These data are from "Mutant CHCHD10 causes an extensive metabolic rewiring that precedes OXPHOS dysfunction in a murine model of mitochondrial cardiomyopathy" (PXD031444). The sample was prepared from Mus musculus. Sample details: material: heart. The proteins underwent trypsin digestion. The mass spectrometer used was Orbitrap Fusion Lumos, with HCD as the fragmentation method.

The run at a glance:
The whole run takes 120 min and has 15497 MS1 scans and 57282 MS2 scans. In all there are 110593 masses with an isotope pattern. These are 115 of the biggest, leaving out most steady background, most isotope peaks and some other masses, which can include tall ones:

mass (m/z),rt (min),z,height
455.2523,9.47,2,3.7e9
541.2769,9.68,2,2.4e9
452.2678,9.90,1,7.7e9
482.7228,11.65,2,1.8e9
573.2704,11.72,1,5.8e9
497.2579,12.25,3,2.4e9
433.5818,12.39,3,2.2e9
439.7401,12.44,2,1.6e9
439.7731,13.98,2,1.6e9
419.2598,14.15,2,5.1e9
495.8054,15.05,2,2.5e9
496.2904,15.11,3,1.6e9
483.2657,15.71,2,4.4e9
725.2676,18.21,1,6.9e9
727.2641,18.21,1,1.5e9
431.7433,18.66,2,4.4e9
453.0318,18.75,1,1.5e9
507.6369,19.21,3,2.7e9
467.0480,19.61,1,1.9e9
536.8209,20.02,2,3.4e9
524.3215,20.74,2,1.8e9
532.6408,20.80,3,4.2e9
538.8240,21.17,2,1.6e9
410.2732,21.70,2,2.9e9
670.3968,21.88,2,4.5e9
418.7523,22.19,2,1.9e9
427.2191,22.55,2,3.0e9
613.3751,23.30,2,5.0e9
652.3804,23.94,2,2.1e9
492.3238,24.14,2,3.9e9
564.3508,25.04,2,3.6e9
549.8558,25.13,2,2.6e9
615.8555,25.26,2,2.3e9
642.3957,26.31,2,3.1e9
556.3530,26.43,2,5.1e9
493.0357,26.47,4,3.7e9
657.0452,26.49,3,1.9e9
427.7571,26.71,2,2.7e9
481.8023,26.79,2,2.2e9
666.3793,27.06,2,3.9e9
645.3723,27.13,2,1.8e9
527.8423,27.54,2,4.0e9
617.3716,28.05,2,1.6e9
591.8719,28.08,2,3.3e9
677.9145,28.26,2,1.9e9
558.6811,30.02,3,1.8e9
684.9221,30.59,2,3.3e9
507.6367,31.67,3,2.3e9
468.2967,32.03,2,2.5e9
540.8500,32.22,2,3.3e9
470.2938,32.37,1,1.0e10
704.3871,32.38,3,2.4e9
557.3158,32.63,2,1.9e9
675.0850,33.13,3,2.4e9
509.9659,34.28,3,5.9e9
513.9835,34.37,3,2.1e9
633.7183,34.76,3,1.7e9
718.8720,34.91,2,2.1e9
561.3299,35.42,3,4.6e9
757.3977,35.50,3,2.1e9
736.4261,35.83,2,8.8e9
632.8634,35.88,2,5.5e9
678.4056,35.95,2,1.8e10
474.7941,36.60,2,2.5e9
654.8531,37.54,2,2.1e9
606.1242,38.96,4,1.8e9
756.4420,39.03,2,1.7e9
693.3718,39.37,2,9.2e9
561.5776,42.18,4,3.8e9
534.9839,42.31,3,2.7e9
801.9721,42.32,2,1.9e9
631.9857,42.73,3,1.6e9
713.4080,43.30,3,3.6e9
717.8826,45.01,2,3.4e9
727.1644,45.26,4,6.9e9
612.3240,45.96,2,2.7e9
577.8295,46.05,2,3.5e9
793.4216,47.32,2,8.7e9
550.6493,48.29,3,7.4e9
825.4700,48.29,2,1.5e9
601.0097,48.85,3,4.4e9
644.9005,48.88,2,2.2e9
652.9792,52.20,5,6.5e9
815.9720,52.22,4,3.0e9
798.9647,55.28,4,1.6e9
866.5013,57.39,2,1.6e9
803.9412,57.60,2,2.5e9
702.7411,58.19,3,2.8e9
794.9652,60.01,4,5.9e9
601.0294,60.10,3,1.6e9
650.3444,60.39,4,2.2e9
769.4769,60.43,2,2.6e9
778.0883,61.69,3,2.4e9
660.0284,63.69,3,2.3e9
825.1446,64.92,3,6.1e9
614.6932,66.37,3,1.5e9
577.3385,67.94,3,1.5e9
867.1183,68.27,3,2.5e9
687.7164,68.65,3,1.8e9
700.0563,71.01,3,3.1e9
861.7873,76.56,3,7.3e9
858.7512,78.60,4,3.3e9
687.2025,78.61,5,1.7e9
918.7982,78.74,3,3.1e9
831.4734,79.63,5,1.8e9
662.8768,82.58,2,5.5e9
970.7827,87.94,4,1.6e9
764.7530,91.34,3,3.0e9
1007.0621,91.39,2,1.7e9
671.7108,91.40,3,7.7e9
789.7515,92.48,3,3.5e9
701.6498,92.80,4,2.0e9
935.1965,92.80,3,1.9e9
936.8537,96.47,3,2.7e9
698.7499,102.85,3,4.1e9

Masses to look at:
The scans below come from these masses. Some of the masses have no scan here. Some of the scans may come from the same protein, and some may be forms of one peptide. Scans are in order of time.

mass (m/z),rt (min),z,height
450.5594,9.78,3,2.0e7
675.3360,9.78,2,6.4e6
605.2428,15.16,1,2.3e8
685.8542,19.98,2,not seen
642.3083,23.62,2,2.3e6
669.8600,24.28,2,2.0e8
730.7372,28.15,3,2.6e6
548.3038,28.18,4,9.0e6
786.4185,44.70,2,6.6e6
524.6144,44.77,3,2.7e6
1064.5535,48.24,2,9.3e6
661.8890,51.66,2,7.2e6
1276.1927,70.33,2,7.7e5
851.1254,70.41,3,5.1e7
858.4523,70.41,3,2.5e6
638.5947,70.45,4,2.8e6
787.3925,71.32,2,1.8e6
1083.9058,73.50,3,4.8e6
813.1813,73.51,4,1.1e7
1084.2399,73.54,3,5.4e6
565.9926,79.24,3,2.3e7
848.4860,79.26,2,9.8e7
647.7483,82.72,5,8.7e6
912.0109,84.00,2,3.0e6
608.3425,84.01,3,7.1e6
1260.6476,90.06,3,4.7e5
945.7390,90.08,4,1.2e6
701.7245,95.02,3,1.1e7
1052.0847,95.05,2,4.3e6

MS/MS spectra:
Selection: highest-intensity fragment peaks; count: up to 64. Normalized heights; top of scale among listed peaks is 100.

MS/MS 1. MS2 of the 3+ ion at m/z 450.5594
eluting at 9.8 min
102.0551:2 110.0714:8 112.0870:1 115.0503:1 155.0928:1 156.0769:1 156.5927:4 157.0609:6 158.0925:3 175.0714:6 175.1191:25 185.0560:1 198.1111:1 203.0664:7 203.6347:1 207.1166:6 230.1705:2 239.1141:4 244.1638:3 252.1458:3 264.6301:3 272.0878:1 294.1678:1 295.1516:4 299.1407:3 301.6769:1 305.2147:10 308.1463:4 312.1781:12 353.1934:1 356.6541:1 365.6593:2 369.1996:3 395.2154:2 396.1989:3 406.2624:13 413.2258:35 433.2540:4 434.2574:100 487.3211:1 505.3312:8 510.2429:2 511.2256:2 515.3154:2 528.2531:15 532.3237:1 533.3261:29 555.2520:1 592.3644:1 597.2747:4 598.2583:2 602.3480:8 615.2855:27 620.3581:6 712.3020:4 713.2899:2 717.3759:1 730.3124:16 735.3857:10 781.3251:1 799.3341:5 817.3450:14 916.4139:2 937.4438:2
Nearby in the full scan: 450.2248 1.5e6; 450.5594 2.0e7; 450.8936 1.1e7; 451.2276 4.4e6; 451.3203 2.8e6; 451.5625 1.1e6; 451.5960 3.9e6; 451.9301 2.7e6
Peak assignments:
y1 175.12
y2 312.18
y2++ 156.59
y3 413.23
y3++ 207.12
y4 528.25
y4++ 264.63
y5 615.29
y5++ 308.15
y6 730.31
y6++ 365.66
y7 817.35
y8 916.41
b1 434.26
b2 533.33
b3 620.36
b4 735.39
b6 937.44
y1-NH3 158.09
y2-H2O 294.17
y2-NH3 295.15
y3-H2O 395.22
y3-NH3 396.20
y3-H2O++ 198.11
y4-H2O 510.24
y4-NH3 511.23
y5-H2O 597.27
y5-NH3 598.26
y5-H2O++ 299.14
y6-H2O 712.30
y6-NH3 713.29
y6-H2O++ 356.65
y7-H2O 799.33
b2-H2O 515.32
b3-H2O 602.35
b4-H2O 717.38
a1 406.26
a2 505.33
a3 592.36
internal SD-CO 175.07
internal SD-H2O 185.06
internal SD 203.07
internal TH 239.11
immonium E 102.06
immonium H 110.07
immonium R-NH3 112.09
intact tag 305.21
Leading candidate: [TMTpro]-EVSDSDTHR, 99%

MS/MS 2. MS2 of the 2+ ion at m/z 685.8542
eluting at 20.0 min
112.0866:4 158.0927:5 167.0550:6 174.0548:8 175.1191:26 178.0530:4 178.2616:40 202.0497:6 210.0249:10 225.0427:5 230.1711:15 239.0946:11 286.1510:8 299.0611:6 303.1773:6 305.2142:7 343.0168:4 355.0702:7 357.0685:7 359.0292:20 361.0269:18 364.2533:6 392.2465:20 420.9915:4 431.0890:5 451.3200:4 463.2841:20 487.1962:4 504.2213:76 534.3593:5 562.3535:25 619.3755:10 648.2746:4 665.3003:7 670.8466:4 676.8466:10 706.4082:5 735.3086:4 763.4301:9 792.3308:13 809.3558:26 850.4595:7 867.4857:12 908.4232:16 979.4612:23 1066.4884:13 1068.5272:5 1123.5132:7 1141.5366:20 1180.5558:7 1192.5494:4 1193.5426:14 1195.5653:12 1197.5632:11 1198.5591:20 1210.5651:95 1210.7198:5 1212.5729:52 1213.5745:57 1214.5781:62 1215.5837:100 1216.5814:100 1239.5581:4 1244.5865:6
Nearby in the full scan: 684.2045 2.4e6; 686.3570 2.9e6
Peak assignments:
y1 175.12
y2 303.18
y5 665.30
y7 809.36
y8 908.42
y9 979.46
b1 392.25
b2 463.28
b3 562.35
b4 619.38
b5 706.41
b6 763.43
b7 850.46
b8 1068.53
y1-NH3 158.09
y2-NH3 286.15
y3-NH3 504.22
y5-NH3 648.27
y6-NH3 735.31
y7-NH3 792.33
a1 364.25
a3 534.36
parent-H2O++ 676.85
immonium R-NH3 112.09
intact tag 305.21
Leading candidate: [TMTpro]-SAVGSGSW[Dioxidation]QR, 90%

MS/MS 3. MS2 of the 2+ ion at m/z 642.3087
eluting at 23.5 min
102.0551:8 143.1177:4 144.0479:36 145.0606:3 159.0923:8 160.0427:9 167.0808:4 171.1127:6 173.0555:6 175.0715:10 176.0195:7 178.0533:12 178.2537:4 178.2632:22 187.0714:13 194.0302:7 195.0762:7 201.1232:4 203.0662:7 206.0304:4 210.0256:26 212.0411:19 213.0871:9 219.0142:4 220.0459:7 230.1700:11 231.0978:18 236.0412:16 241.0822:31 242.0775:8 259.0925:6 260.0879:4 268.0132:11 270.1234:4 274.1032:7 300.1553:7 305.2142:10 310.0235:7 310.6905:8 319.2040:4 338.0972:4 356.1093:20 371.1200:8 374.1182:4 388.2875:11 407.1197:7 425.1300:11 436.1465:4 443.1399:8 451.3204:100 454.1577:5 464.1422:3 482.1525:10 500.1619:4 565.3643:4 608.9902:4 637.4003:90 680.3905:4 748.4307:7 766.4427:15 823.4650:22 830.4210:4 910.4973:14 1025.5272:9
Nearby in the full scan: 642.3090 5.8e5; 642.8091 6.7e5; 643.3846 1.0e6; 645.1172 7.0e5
Peak assignments:
y1 451.32
y2 637.40
y3 766.44
y4 823.47
y5 910.50
y6 1025.53
b2 259.09
b3 374.12
y3-H2O 748.43
b2-H2O 241.08
b3-H2O 356.11
b4-H2O 443.14
b5-H2O 500.16
a1 102.06
a2 231.10
internal SG 145.06
internal DS-CO 175.07
internal GE 187.07
internal DS 203.07
internal DSG-H2O 242.08
internal DSG 260.09
internal SGE 274.10
immonium W 159.09
intact tag 305.21
Leading candidate: EEDSGEWK[TMTpro], 99%

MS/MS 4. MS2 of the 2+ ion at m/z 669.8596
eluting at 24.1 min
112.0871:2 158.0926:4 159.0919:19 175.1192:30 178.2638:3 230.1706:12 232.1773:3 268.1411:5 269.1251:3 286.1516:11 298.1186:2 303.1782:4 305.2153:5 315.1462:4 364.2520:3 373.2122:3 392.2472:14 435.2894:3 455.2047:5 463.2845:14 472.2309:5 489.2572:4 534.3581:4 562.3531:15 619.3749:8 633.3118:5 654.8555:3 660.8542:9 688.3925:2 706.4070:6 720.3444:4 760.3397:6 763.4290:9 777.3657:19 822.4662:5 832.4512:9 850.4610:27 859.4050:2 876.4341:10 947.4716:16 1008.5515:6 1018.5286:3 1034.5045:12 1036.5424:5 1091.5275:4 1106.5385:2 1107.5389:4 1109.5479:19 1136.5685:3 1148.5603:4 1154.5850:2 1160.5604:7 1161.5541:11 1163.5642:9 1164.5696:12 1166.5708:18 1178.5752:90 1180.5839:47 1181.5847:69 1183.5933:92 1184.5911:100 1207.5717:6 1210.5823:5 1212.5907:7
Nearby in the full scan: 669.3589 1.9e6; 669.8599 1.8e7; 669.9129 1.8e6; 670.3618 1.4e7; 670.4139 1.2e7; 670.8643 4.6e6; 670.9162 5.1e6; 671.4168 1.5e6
Relative to scan 2, this peptide measures about 31.99 Da lighter. The peaks in common include that scan's b2, b3, b4, b5, b6, b7, y1 and y2. Moved by the same mass: scan 2's b8 to 1036.54, y5 to 633.31, y7 to 777.37, y8 to 876.43, y9 to 947.47.
Peak assignments:
y1 175.12
y2 303.18
y3 489.26
y5 633.31
y6 720.34
y7 777.37
y8 876.43
y9 947.47
b1 392.25
b2 463.28
b3 562.35
b4 619.37
b5 706.41
b6 763.43
b7 850.46
b8 1036.54
y1-NH3 158.09
y2-NH3 286.15
y3-NH3 472.23
y7-NH3 760.34
y8-NH3 859.41
b5-H2O 688.39
b7-H2O 832.45
b8-H2O 1018.53
a1 364.25
a2 435.29
a3 534.36
a7 822.47
a8 1008.55
parent-H2O++ 660.85
immonium R-NH3 112.09
immonium W 159.09
intact tag 305.22
Leading candidate: [TMTpro]-SAVGSGSWQR, 99%

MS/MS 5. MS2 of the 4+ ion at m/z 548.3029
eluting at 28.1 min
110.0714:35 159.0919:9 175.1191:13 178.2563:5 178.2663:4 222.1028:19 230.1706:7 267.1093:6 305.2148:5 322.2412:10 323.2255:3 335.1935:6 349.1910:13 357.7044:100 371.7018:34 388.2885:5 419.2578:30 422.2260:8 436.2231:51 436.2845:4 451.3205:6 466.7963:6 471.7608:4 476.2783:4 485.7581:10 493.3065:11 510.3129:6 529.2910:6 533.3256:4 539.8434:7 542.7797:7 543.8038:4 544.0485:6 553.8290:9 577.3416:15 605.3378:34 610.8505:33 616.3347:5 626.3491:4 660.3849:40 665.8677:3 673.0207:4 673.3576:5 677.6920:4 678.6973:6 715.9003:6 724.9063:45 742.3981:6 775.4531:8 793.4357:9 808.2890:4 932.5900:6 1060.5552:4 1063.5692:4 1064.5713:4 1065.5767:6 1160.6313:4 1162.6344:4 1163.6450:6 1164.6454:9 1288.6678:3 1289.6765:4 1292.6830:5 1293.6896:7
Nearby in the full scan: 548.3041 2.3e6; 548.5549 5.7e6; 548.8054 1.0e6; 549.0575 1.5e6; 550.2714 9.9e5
Peak assignments:
y1 175.12
y5 932.59
y5++ 466.80
y6++ 510.31
y7++ 553.83
y8++ 610.85
y9++ 660.38
y10++ 724.91
y11++ 793.44
y11+++ 529.29
b1 419.26
b2 605.34
b3 742.40
b3++ 371.70
b4++ 436.22
b5++ 485.76
b6++ 542.78
y10-H2O++ 715.90
a2 577.34
parent-H2O++++ 543.80
parent-NH3++++ 544.05
internal HE 267.11
immonium H 110.07
immonium W 159.09
intact tag 305.21
Leading candidate: [TMTpro]-NWHEVNSSPVK[TMTpro]ER, 99%

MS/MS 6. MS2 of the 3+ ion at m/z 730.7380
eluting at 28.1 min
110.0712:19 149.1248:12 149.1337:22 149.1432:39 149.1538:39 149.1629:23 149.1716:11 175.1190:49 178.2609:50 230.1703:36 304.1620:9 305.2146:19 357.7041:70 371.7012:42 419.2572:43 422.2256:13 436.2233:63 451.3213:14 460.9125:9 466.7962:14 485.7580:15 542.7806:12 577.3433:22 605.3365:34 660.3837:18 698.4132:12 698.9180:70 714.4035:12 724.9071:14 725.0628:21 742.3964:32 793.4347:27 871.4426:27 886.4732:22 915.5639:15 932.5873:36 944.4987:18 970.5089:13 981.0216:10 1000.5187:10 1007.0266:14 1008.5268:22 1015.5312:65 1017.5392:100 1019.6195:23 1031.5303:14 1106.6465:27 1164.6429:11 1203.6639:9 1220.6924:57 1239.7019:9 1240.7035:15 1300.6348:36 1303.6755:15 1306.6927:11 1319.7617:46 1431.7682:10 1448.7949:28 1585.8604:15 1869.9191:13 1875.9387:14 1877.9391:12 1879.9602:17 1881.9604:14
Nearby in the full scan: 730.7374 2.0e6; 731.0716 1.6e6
Same neutral mass as scan 5, in a different charge state and at about the same time. Recurring here: scan 5's b5++, b6++, y1, y5, y5++, y9++, y10++ and y11++.
Peak assignments:
y1 175.12
y2 304.16
y5 932.59
y5++ 466.80
y6 1019.62
y7 1106.65
y8 1220.69
y9 1319.76
y9++ 660.38
y10 1448.79
y10++ 724.91
y11 1585.86
y11++ 793.43
y12++ 886.47
b1 419.26
b2 605.34
b3 742.40
b3++ 371.70
b4 871.44
b4++ 436.22
b5 970.51
b5++ 485.76
b6++ 542.78
y5-NH3 915.56
y8-NH3 1203.66
y10-NH3 1431.77
a2 577.34
a3 714.40
parent-NH3+++ 725.06
immonium H 110.07
intact tag 305.21
Leading candidate: [TMTpro]-NWHEVNSSPVK[TMTpro]ER, 99%

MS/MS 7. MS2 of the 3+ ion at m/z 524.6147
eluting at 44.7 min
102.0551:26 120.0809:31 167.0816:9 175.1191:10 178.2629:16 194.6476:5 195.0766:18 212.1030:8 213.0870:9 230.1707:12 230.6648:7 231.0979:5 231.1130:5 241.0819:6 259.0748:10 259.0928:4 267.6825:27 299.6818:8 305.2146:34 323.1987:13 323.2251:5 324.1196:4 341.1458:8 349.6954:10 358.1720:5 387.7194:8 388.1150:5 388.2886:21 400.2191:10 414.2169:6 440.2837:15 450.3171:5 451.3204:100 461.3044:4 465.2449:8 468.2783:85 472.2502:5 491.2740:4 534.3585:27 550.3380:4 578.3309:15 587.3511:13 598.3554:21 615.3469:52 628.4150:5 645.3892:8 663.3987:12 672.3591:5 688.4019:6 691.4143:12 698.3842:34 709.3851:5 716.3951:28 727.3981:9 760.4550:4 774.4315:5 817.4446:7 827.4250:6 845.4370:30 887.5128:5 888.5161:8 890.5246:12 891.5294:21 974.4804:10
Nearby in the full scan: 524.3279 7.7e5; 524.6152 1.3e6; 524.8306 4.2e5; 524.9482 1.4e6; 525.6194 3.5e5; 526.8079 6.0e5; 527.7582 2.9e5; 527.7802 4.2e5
Peak assignments:
y1 451.32
y2 598.36
y2++ 299.68
y3 727.40
b1 468.28
b2 615.35
b3 716.40
b4 845.44
b5 974.48
y2-CH4SO 534.36
y2-CH4SO++ 267.68
y3-CH4SO 663.40
y3-H2O 709.39
b3-H2O 698.38
b4-H2O 827.43
a1 440.28
a2 587.35
a3 688.40
a4 817.44
internal TE-H2O 213.09
internal TE 231.10
internal EE-H2O 241.08
internal EE 259.09
immonium E 102.06
immonium F 120.08
intact tag 305.21
Leading candidate: [TMTpro]-YFTEEM[Oxidation]K[TMTpro], 99%

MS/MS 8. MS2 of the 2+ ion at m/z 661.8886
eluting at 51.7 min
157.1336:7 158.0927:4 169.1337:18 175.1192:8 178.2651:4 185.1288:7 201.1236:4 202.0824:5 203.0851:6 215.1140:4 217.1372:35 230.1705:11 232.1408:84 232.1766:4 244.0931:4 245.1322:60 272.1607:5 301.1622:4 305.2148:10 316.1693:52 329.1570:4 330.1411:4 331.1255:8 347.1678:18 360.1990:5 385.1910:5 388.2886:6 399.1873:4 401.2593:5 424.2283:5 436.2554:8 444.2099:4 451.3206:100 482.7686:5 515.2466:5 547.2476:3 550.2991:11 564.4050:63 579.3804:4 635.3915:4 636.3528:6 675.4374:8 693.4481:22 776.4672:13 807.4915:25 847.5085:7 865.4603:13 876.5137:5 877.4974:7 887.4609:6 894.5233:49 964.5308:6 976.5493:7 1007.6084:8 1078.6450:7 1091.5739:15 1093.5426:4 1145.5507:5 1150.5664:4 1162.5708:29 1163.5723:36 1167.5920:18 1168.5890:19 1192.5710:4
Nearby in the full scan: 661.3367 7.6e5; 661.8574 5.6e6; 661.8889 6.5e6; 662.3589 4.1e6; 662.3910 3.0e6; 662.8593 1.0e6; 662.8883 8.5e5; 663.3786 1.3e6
Peak assignments:
y1 451.32
y2 564.41
y3 693.45
y4 807.49
y5 894.52
y6 1007.61
y7 1078.65
b2 245.13
b3 316.17
y3-H2O 675.44
y5-H2O 876.51
y5-NH3 877.50
a2 217.14
internal AL-CO 157.13
internal AL 185.13
internal LS 201.12
internal SN 202.08
internal MA 203.09
internal NE 244.09
internal ALS 272.16
internal SNE 331.13
internal LSNE 444.21
intact tag 305.21
Leading candidate: LMALSNEIK[TMTpro], 99%

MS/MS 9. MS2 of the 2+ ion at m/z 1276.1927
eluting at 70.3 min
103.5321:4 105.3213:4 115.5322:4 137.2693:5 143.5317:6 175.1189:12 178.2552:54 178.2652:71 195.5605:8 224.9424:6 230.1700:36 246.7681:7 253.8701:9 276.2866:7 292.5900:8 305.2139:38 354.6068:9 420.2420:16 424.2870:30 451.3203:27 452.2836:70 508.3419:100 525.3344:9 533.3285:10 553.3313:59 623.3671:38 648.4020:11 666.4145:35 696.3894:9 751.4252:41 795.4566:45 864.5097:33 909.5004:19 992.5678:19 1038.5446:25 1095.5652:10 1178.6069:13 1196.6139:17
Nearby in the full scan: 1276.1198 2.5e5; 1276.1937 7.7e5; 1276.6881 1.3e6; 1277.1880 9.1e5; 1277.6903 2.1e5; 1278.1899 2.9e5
Peak assignments:
y1 451.32
y2 508.34
y3 623.37
y4 751.43
y5 864.51
y6 992.57
b1 452.28
b2 553.33
b3 666.41
b4 795.46
b5 909.50
b6 1038.54
b7 1095.57
b8 1196.61
b3-H2O 648.40
b8-H2O 1178.61
a1 424.29
a2 525.33
intact tag 305.21
Leading candidate: [TMTpro]-FTIENEGTYTVQIQDGK[TMTpro], 90%

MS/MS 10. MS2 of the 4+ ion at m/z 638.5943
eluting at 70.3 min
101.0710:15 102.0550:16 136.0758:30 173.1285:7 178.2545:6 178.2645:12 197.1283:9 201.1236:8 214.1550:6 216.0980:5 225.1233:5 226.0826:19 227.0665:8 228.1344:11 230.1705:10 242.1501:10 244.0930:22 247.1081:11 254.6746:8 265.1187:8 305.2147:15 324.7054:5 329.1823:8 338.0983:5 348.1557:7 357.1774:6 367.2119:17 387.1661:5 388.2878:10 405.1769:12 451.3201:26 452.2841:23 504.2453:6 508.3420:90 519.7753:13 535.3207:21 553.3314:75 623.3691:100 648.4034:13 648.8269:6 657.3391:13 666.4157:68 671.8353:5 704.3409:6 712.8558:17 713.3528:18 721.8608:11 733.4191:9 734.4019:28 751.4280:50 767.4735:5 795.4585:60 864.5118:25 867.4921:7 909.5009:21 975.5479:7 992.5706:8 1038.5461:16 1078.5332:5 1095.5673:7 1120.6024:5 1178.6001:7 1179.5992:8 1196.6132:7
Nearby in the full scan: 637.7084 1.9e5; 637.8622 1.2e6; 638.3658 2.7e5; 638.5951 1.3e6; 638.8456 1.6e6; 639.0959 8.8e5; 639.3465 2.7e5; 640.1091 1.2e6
The same neutral mass as scan 9, in a different charge state and at about the same time. Recurring here: that scan's b7, b8, y1, y2, y3, y4, y5 and y6.
Peak assignments:
y1 451.32
y2 508.34
y2++ 254.67
y3 623.37
y4 751.43
y5 864.51
y6 992.57
b1 452.28
b2 553.33
b3 666.42
b4 795.46
b5 909.50
b6 1038.55
b7 1095.57
b8 1196.61
y4-H2O 733.42
y4-NH3 734.40
y4-H2O++ 367.21
y6-NH3 975.55
b2-H2O 535.32
b3-H2O 648.40
b7-NH3 1078.53
b8-H2O 1178.60
internal TV-CO 173.13
internal TV 201.12
internal QI-CO 214.16
internal EN-CO 216.10
internal EN-H2O 226.08
internal VQ 228.13
internal QI 242.15
internal EN 244.09
internal TY-H2O 247.11
internal TY 265.12
internal TVQ 329.18
internal IEN 357.18
immonium Q 101.07
immonium E 102.06
immonium Y 136.08
intact tag 305.21
b8-H2O iso1 1179.60
Leading candidate: [TMTpro]-FTIENEGTYTVQIQDGK[TMTpro], 99%

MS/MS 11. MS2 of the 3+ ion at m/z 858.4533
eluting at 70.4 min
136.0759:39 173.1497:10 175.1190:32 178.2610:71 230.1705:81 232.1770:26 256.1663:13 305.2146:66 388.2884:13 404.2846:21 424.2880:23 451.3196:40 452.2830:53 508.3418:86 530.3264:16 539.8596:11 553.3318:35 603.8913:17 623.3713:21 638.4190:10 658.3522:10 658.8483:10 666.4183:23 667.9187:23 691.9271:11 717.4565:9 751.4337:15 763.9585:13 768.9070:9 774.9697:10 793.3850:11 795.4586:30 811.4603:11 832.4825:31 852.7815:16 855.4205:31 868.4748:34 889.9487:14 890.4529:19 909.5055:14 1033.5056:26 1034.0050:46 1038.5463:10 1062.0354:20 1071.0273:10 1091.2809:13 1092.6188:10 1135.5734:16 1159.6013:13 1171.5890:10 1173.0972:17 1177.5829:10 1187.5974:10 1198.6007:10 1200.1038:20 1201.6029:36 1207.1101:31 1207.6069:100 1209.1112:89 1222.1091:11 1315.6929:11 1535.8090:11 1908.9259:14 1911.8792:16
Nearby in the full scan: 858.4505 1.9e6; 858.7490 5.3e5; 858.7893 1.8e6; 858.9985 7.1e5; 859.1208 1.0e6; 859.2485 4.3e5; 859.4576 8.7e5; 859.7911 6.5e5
Peak assignments: -
Leading candidate: no confident match

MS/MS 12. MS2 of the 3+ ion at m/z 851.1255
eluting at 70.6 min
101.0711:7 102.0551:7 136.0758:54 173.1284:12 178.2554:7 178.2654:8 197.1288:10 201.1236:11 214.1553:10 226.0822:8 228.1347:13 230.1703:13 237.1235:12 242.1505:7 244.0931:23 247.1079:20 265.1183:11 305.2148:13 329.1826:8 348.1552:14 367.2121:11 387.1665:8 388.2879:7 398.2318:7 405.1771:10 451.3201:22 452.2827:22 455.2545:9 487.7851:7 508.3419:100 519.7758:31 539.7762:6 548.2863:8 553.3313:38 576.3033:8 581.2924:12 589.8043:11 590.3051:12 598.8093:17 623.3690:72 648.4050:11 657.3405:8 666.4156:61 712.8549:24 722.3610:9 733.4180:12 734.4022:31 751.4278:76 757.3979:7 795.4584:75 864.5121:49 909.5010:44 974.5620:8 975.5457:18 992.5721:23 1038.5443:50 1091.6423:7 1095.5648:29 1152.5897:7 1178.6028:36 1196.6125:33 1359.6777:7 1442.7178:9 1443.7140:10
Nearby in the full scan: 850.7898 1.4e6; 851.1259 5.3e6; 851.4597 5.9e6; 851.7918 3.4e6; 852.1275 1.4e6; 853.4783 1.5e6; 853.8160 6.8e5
Same neutral mass as scan 10, in a different charge state and at about the same time. Recurring here: scan 10's b7, b8, y1, y2, y3, y4, y5 and y6.
Peak assignments:
y1 451.32
y2 508.34
y3 623.37
y4 751.43
y5 864.51
y6 992.57
y7 1091.64
b1 452.28
b2 553.33
b3 666.42
b4 795.46
b5 909.50
b6 1038.54
b7 1095.56
b8 1196.61
b9 1359.68
y4-H2O 733.42
y4-NH3 734.40
y4-H2O++ 367.21
y6-H2O 974.56
y6-NH3 975.55
y6-H2O++ 487.79
b3-H2O 648.41
b8-H2O 1178.60
b10-H2O 1442.72
internal TV-CO 173.13
internal TV 201.12
internal QI-CO 214.16
internal EN-H2O 226.08
internal VQ 228.13
internal TY-CO 237.12
internal QI 242.15
internal EN 244.09
internal TY-H2O 247.11
internal TY 265.12
internal TVQ 329.18
immonium Q 101.07
immonium E 102.06
immonium Y 136.08
intact tag 305.21
b10-H2O iso1 1443.71
Leading candidate: [TMTpro]-FTIENEGTYTVQIQDGK[TMTpro], 99%

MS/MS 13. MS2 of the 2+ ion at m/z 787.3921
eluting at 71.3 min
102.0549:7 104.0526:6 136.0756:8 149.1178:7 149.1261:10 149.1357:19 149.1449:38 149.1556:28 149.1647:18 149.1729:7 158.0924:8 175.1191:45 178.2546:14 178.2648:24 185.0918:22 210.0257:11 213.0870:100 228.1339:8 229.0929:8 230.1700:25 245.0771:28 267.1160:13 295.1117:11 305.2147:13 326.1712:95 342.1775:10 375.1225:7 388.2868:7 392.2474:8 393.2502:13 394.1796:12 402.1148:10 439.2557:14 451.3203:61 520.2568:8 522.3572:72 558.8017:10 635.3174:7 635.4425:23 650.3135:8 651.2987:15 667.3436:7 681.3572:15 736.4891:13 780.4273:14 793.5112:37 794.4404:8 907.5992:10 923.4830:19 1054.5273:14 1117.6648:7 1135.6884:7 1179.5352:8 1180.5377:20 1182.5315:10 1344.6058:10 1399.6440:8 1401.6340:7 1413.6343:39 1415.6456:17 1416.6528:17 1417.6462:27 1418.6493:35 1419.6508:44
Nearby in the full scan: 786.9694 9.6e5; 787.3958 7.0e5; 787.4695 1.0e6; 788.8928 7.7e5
Peak assignments:
y1 175.12
y4 520.26
y5 651.30
y10 1182.53
b1 392.25
b4 681.36
b5 794.44
b6 923.48
b7 1054.53
y1-NH3 158.09
immonium E 102.05
immonium M 104.05
intact tag 305.21
Leading candidate: [TMTpro]-STGMIEMVMDR, 90%

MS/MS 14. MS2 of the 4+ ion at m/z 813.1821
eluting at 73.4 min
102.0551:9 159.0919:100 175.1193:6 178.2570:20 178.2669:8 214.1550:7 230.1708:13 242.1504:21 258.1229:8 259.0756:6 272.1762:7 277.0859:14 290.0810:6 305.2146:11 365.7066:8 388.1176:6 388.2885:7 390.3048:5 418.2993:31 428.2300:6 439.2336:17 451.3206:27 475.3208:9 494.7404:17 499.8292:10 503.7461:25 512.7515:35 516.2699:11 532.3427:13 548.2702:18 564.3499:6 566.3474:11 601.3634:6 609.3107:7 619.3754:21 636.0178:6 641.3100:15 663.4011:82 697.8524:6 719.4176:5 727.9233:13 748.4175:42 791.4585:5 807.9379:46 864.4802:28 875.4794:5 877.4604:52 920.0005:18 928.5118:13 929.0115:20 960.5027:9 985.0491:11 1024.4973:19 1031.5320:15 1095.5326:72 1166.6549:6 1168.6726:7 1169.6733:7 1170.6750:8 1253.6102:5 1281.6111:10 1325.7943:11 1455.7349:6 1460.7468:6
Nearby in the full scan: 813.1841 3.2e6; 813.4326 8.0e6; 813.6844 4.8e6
Peak assignments:
y1 451.32
y2 566.35
y3++ 499.83
y4++ 564.35
y6 1325.79
y6++ 663.40
y7++ 727.92
y8++ 807.94
y9++ 864.48
y10++ 928.51
y11++ 985.05
b1 418.30
b2 475.32
b3 532.34
b4 619.38
b5 748.42
b6 877.46
b7 1024.50
b8 1095.53
b9 1281.61
y10-NH3++ 920.00
b4-H2O 601.36
b7-CH4SO 960.50
b8-CH4SO 1031.53
a1 390.30
a9 1253.61
internal LQ-CO 214.16
internal LQ 242.15
internal AW 258.12
internal EM[Oxidation]-H2O 259.08
internal EM[Oxidation] 277.09
internal C[Carbamidomethyl]E 290.08
internal WLQ 428.23
internal PTEK[TMTpro]D 875.48
immonium E 102.06
immonium W 159.09
intact tag 305.21
y10++ iso1 929.01
Leading candidate: [TMTpro]-IGGSEEM[Oxidation]AWLQIC[Carbamidomethyl]EPTEK[TMTpro]DK[TMTpro], 99%

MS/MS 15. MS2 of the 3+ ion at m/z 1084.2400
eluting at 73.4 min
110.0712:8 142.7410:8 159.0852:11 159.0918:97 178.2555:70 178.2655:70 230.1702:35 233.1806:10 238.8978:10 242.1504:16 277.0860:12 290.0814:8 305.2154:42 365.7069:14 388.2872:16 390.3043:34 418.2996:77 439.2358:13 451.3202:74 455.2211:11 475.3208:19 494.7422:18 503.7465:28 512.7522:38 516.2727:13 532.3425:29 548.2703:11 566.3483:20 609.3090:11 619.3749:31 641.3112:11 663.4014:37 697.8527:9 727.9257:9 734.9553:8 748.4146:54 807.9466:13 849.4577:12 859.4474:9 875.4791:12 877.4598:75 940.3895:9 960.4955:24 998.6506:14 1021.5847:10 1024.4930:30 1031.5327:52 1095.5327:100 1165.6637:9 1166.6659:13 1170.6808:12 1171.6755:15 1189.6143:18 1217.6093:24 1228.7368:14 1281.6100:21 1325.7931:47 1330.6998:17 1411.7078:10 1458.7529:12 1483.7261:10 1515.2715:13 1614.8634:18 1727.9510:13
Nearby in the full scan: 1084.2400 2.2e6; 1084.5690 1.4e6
Peak assignments:
y1 451.32
y2 566.35
y3 998.65
y5 1228.74
y6 1325.79
y6++ 663.40
y7++ 727.93
y8 1614.86
y9 1727.95
b1 418.30
b2 475.32
b3 532.34
b4 619.37
b5 748.41
b6 877.46
b7 1024.49
b8 1095.53
b9 1281.61
b6-H2O 859.45
b7-CH4SO 960.50
b8-CH4SO 1031.53
b9-CH4SO 1217.61
b10-CH4SO 1330.70
b11-CH4SO 1458.75
a1 390.30
internal LQ 242.15
internal EM[Oxidation] 277.09
internal C[Carbamidomethyl]E 290.08
internal PTEK[TMTpro]D 875.48
immonium W 159.09
intact tag 305.22
Leading candidate: [TMTpro]-IGGSEEM[Oxidation]AWLQIC[Carbamidomethyl]EPTEK[TMTpro]DK[TMTpro] selected as M+1, 99%

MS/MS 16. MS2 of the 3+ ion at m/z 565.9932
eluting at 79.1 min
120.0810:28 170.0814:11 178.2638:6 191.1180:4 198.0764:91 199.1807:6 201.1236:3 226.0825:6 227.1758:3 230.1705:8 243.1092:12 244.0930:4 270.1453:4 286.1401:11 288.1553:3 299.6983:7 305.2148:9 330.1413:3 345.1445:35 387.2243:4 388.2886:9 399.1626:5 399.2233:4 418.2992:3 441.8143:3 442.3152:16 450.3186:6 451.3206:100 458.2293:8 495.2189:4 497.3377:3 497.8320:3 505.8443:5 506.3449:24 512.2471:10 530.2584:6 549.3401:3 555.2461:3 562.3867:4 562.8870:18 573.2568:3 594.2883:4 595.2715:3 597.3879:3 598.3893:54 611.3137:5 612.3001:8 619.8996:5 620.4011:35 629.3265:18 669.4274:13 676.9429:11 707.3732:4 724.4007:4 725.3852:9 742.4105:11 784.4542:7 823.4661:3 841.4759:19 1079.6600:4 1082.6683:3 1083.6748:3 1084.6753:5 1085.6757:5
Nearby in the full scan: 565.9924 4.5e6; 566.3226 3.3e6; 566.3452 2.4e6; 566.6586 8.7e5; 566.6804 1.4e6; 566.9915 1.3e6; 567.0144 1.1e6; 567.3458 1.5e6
Peak assignments:
y1 451.32
y2 598.39
y2++ 299.70
y3 669.43
y4 784.45
y5 841.48
b2 243.11
b3 330.14
b5 530.26
b6 629.33
b7 742.41
y5-H2O 823.47
b2-NH3 226.08
b4-H2O 399.16
b5-H2O 512.25
b6-H2O 611.31
b6-NH3 612.30
b7-H2O 724.40
b7-NH3 725.39
internal LI-CO 199.18
internal SL 201.12
internal LI 227.18
internal GDA 244.09
internal SSL-H2O 270.15
internal IGD 286.14
internal SSL 288.16
internal SSLV 387.22
internal LIGD 399.22
immonium F 120.08
intact tag 305.21
Leading candidate: NQSSLVLIGDAFK[TMTpro], 99%

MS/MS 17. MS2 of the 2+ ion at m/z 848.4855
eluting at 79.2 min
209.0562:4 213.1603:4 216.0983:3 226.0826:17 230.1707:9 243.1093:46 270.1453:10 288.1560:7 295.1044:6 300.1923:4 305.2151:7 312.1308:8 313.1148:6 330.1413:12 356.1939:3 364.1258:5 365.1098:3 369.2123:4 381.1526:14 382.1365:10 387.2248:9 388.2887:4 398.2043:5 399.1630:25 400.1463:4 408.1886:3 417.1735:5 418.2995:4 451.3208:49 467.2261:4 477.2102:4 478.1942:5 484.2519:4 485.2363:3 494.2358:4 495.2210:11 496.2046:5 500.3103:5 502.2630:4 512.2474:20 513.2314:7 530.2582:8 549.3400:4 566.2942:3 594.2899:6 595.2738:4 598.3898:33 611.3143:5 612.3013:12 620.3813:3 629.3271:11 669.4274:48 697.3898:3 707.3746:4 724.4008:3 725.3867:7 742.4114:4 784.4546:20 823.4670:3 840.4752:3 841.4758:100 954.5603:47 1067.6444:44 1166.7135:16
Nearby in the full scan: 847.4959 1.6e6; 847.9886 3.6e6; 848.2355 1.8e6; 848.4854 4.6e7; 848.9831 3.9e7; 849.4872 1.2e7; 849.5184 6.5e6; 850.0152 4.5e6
Same neutral mass as scan 16, at another charge and at about the same time. Shared peaks include that scan's b5, b6, b7, y1, y2, y3, y4 and y5.
Peak assignments:
y1 451.32
y2 598.39
y3 669.43
y4 784.45
y5 841.48
y6 954.56
y7 1067.64
y8 1166.71
b2 243.11
b3 330.14
b4 417.17
b5 530.26
b6 629.33
b7 742.41
y5-H2O 823.47
b2-NH3 226.08
b3-H2O 312.13
b3-NH3 313.11
b4-H2O 399.16
b4-NH3 400.15
b5-H2O 512.25
b5-NH3 513.23
b6-H2O 611.31
b6-NH3 612.30
b7-H2O 724.40
b7-NH3 725.39
a5 502.26
internal LV 213.16
internal QS 216.10
internal SSL-H2O 270.15
internal SSL 288.16
internal SLV 300.19
internal SSLV 387.22
intact tag 305.22
Leading candidate: NQSSLVLIGDAFK[TMTpro], 99%

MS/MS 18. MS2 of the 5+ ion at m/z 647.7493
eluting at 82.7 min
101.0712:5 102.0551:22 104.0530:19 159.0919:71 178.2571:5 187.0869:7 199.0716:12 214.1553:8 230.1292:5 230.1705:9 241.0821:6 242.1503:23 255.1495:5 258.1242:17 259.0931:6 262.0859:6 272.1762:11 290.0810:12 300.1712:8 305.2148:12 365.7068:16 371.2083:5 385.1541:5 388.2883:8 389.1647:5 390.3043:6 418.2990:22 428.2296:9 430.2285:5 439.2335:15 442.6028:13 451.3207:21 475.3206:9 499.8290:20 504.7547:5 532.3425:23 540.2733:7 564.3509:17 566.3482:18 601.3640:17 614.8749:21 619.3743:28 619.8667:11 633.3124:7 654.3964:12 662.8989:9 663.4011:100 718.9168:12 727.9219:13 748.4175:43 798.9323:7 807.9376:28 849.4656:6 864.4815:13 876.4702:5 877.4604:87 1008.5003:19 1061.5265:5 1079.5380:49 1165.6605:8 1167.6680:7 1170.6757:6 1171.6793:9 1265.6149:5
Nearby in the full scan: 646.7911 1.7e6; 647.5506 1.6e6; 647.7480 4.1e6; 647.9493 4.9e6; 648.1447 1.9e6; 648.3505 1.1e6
Peak assignments:
y1 451.32
y2 566.35
y3++ 499.83
y4++ 564.35
y5++ 614.87
y6++ 663.40
y6+++ 442.60
y7++ 727.92
y8++ 807.94
y9++ 864.48
b1 418.30
b2 475.32
b3 532.34
b4 619.37
b5 748.42
b6 877.46
b7 1008.50
b8 1079.54
b9 1265.61
y6-H2O++ 654.40
y7-H2O++ 718.92
y8-H2O++ 798.93
b4-H2O 601.36
b8-H2O 1061.53
a1 390.30
a6 849.47
internal LQ-CO 214.16
internal AW-CO 230.13
internal EE-H2O 241.08
internal LQ 242.15
internal AW 258.12
internal EE 259.09
internal C[Carbamidomethyl]E-CO 262.09
internal WL-CO 272.18
internal C[Carbamidomethyl]E 290.08
internal WL 300.17
internal AWL 371.21
internal MAW 389.16
internal WLQ 428.23
immonium Q 101.07
immonium E 102.06
immonium M 104.05
immonium W 159.09
intact tag 305.21
Leading candidate: [TMTpro]-IGGSEEMAWLQIC[Carbamidomethyl]EPTEK[TMTpro]DK[TMTpro] selected as M+1, 99%

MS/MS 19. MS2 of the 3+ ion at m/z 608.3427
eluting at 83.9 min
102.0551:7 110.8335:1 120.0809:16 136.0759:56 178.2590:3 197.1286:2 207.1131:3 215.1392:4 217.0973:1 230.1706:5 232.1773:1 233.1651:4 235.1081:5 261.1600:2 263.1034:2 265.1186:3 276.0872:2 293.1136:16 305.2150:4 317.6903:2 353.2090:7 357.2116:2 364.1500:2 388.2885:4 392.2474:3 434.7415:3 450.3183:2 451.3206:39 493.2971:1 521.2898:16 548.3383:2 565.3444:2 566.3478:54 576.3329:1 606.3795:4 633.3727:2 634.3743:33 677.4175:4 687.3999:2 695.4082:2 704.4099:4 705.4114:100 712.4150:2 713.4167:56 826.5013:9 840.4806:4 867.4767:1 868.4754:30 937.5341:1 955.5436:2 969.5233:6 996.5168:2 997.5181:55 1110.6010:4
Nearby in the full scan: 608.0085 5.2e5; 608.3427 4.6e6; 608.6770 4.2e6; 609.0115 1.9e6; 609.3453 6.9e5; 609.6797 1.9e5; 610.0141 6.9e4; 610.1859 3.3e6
Peak assignments:
y1 451.32
y2 566.35
y3 713.42
y3++ 357.21
y4 826.50
y5 955.54
b1 392.25
b2 521.29
b3 634.37
b4 705.41
b5 868.48
b6 997.52
b7 1110.60
y2-H2O 548.34
y3-H2O 695.41
y5-H2O 937.53
b4-H2O 687.40
a2 493.30
a3 606.38
a4 677.42
a5 840.48
a6 969.52
internal AY-CO 207.11
internal IF-CO 233.17
internal AY 235.11
internal IF 261.16
internal FD 263.10
internal YE-CO 265.12
internal YE 293.11
internal AYE 364.15
immonium E 102.06
immonium F 120.08
immonium Y 136.08
intact tag 305.22
Leading candidate: [TMTpro]-SELAYEIFDK[TMTpro], 99%

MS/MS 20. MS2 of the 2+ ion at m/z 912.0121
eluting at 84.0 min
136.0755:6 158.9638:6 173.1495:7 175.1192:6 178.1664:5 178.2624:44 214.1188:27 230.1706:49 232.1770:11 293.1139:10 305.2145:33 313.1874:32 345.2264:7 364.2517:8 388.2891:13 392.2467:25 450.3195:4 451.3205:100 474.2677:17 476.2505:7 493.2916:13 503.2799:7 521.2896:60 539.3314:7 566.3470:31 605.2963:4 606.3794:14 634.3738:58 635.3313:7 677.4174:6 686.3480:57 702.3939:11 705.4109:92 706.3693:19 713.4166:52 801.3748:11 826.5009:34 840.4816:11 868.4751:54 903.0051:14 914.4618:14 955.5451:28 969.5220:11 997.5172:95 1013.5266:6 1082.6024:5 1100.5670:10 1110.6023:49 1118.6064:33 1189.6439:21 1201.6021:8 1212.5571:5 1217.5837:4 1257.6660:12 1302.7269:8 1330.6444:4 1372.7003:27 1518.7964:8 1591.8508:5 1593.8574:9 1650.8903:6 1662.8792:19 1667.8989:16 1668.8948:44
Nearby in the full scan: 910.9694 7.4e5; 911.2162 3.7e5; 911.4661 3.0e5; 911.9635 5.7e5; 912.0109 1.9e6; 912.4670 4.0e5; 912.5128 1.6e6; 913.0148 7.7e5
Same neutral mass as scan 19, at another charge and at about the same time. Shared peaks include scan 19's b5, b6, b7, y1, y2, y3, y4 and y5.
Peak assignments:
y1 451.32
y2 566.35
y3 713.42
y4 826.50
y5 955.55
y6 1118.61
y7 1189.64
y8 1302.73
b1 392.25
b2 521.29
b3 634.37
b4 705.41
b5 868.48
b6 997.52
b7 1110.60
b8 1257.67
b9 1372.70
b2-H2O 503.28
a1 364.25
a2 493.29
a3 606.38
a4 677.42
a5 840.48
a6 969.52
a7 1082.60
parent-H2O++ 903.01
internal YE 293.11
immonium Y 136.08
intact tag 305.21
Leading candidate: [TMTpro]-SELAYEIFDK[TMTpro], 99%

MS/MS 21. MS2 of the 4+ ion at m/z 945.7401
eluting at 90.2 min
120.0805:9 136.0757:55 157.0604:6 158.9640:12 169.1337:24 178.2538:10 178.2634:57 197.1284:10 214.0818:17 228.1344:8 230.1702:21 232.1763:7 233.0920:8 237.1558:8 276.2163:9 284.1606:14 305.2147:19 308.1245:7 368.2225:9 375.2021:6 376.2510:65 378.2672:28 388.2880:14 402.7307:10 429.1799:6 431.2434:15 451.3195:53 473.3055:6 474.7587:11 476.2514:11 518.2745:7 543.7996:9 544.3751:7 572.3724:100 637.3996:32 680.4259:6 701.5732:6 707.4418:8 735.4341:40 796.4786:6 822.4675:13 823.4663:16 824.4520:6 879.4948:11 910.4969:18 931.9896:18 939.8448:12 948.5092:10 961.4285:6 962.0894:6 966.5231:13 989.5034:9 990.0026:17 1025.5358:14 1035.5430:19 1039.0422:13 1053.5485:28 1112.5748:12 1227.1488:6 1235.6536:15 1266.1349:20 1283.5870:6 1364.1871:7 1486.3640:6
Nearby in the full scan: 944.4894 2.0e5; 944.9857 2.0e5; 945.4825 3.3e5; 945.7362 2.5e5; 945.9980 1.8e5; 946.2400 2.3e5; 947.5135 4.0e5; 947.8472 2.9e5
Relative to scan 3, this peptide measures about 2496.33 Da heavier. The peaks in common include scan 3's y1, y2, y4, y5 and y6.
Peak assignments:
y1 451.32
y2 637.40
y4 823.47
y5 910.50
y6 1025.54
y10++ 931.99
y11++ 989.50
y12++ 1039.04
y13++ 1112.57
y16++ 1266.13
y18++ 1364.19
b1 376.25
b2 473.31
b3 572.37
b4 735.43
b5 822.47
b6 879.49
b7 966.52
b8 1053.55
b7-H2O 948.51
b8-H2O 1035.54
a3 544.38
a4 707.44
internal PV-CO 169.13
internal PV 197.13
internal SPV 284.16
internal YSG 308.12
internal DFK[TMTpro]E 824.45
immonium F 120.08
immonium Y 136.08
intact tag 305.21
y11++ iso1 990.00
Leading candidate: [TMTpro]-APVYSGSSPVSGYFVDFK[TMTpro]EEDSGEWK[TMTpro], 99%

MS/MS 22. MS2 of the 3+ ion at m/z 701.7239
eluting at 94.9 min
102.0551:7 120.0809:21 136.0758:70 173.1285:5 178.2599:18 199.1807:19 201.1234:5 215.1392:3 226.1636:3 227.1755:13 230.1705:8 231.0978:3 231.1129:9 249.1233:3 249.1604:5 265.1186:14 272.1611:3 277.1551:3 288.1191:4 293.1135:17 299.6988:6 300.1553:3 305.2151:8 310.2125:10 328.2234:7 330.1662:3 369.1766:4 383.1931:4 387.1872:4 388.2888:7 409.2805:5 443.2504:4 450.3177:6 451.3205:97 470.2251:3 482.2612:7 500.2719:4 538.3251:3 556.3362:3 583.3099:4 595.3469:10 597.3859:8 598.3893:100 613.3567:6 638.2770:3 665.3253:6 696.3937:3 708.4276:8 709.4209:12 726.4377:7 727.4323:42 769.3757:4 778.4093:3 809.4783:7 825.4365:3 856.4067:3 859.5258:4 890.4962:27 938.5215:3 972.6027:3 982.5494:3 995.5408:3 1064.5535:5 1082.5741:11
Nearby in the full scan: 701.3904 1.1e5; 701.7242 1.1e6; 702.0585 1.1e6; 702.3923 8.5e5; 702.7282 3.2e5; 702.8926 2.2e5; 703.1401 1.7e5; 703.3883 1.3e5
Peak assignments:
y1 451.32
y1++ 226.16
y2 598.39
y2++ 299.70
y3 727.43
y4 890.50
y15++ 995.54
b2 227.18
b3 328.22
b5 556.34
b6 613.36
b7 726.44
y3-H2O 709.42
b3-H2O 310.21
b4-H2O 409.28
b5-H2O 538.33
b6-H2O 595.35
b7-H2O 708.43
b8-H2O 809.48
b9-H2O 938.52
b11-H2O 1082.57
a2 199.18
internal TV-CO 173.13
internal TV 201.12
internal LT 215.14
internal TE 231.10
internal LY-CO 249.16
internal YE-CO 265.12
internal GLT 272.16
internal LY 277.16
internal TEG 288.12
internal YE 293.11
internal EGL 300.16
internal TVE 330.17
internal TVEG 387.19
internal LTVE 443.25
immonium E 102.06
immonium F 120.08
immonium Y 136.08
intact tag 305.22
Leading candidate: ILTVEGLTEGSLYEFK[TMTpro], 99%

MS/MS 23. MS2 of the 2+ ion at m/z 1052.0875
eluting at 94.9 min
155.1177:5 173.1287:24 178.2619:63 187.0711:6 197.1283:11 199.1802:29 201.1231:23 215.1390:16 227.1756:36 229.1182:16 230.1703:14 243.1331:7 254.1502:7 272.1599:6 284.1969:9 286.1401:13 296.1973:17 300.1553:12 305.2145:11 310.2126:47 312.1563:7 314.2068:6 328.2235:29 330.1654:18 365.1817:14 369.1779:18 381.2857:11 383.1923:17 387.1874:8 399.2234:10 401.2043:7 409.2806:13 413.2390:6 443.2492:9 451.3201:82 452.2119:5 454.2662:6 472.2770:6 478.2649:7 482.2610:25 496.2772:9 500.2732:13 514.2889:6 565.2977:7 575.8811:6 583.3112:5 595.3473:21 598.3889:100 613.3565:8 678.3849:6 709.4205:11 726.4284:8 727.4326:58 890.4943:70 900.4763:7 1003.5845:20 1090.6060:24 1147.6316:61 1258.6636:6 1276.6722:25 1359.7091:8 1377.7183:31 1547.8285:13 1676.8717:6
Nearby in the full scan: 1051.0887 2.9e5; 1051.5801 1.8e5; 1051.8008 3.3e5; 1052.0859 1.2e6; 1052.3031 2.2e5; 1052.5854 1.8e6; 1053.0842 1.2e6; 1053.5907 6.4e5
Same neutral mass as scan 22, in a different charge state and at about the same time. The peaks in common include that scan's b2, b3, b6, y1, y2, y3 and y4.
Peak assignments:
y1 451.32
y2 598.39
y3 727.43
y4 890.49
y5 1003.58
y6 1090.61
y7 1147.63
y8 1276.67
y9 1377.72
y11 1547.83
y12 1676.87
b2 227.18
b3 328.22
b6 613.36
y3-H2O 709.42
y8-H2O 1258.66
y9-H2O 1359.71
b3-H2O 310.21
b4-H2O 409.28
b6-H2O 595.35
a2 199.18
internal TV-CO 173.13
internal EG 187.07
internal LT-H2O 197.13
internal TV 201.12
internal LT 215.14
internal VE 229.12
internal GLT-H2O 254.15
internal GLT 272.16
internal VEG 286.14
internal LTV-H2O 296.20
internal EGL 300.16
internal TVE-H2O 312.16
internal LTV 314.21
internal TVE 330.17
internal TVEG 387.19
internal VEGL 399.22
internal EGLT 401.20
internal LTVE 443.25
intact tag 305.21
Leading candidate: ILTVEGLTEGSLYEFK[TMTpro], 99%

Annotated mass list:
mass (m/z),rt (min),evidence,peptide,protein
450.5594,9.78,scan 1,[TMTpro]-EVSDSDTHR,Myom2
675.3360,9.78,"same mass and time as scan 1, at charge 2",[TMTpro]-EVSDSDTHR,Myom2
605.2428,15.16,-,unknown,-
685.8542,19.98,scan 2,[TMTpro]-SAVGSGSW[Dioxidation]QR,Myom2
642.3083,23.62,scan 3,EEDSGEWK[TMTpro],Myom2
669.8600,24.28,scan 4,[TMTpro]-SAVGSGSWQR,Myom2
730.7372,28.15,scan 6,[TMTpro]-NWHEVNSSPVK[TMTpro]ER,Myom2
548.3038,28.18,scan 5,[TMTpro]-NWHEVNSSPVK[TMTpro]ER,Myom2
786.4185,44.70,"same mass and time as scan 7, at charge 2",[TMTpro]-YFTEEM[Oxidation]K[TMTpro],Myom2
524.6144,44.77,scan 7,[TMTpro]-YFTEEM[Oxidation]K[TMTpro],Myom2
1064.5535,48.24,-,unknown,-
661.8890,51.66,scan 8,LMALSNEIK[TMTpro],Myom2
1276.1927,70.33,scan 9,[TMTpro]-FTIENEGTYTVQIQDGK[TMTpro],Myom2
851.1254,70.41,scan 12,[TMTpro]-FTIENEGTYTVQIQDGK[TMTpro],Myom2
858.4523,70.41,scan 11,unknown,-
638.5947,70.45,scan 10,[TMTpro]-FTIENEGTYTVQIQDGK[TMTpro],Myom2
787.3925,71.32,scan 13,[TMTpro]-STGMIEMVMDR,Myom2
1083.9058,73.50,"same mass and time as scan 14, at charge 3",[TMTpro]-IGGSEEM[Oxidation]AWLQIC[Carbamidomethyl]EPTEK[TMTpro]DK[TMTpro],Myom2
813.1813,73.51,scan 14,[TMTpro]-IGGSEEM[Oxidation]AWLQIC[Carbamidomethyl]EPTEK[TMTpro]DK[TMTpro],Myom2
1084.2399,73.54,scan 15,[TMTpro]-IGGSEEM[Oxidation]AWLQIC[Carbamidomethyl]EPTEK[TMTpro]DK[TMTpro] selected as M+1,Myom2
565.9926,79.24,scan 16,NQSSLVLIGDAFK[TMTpro],Myom2
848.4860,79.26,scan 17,NQSSLVLIGDAFK[TMTpro],Myom2
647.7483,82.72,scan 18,[TMTpro]-IGGSEEMAWLQIC[Carbamidomethyl]EPTEK[TMTpro]DK[TMTpro] selected as M+1,Myom2
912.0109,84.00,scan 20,[TMTpro]-SELAYEIFDK[TMTpro],Myom2
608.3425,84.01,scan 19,[TMTpro]-SELAYEIFDK[TMTpro],Myom2
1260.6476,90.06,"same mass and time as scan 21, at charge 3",[TMTpro]-APVYSGSSPVSGYFVDFK[TMTpro]EEDSGEWK[TMTpro],Myom2
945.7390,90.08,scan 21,[TMTpro]-APVYSGSSPVSGYFVDFK[TMTpro]EEDSGEWK[TMTpro],Myom2
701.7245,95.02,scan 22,ILTVEGLTEGSLYEFK[TMTpro],Myom2
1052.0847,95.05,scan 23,ILTVEGLTEGSLYEFK[TMTpro],Myom2

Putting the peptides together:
- Scans 1, 2, 3, 4, 5, 6, 7, 8, 9, 10, 12, 13, 14, 15, 16, 17, 18, 19, 20, 21, 22 and 23: 13 peptides of Myomesin 2 (Myom2, Q14BI5). These scans cover residues 549-558, 756-784, 835-860, 1004-1012, 1020-1029, 1055-1063, 1069-1096, 1099-1111, 1255-1261 and 1279-1298 of its 1463 residues.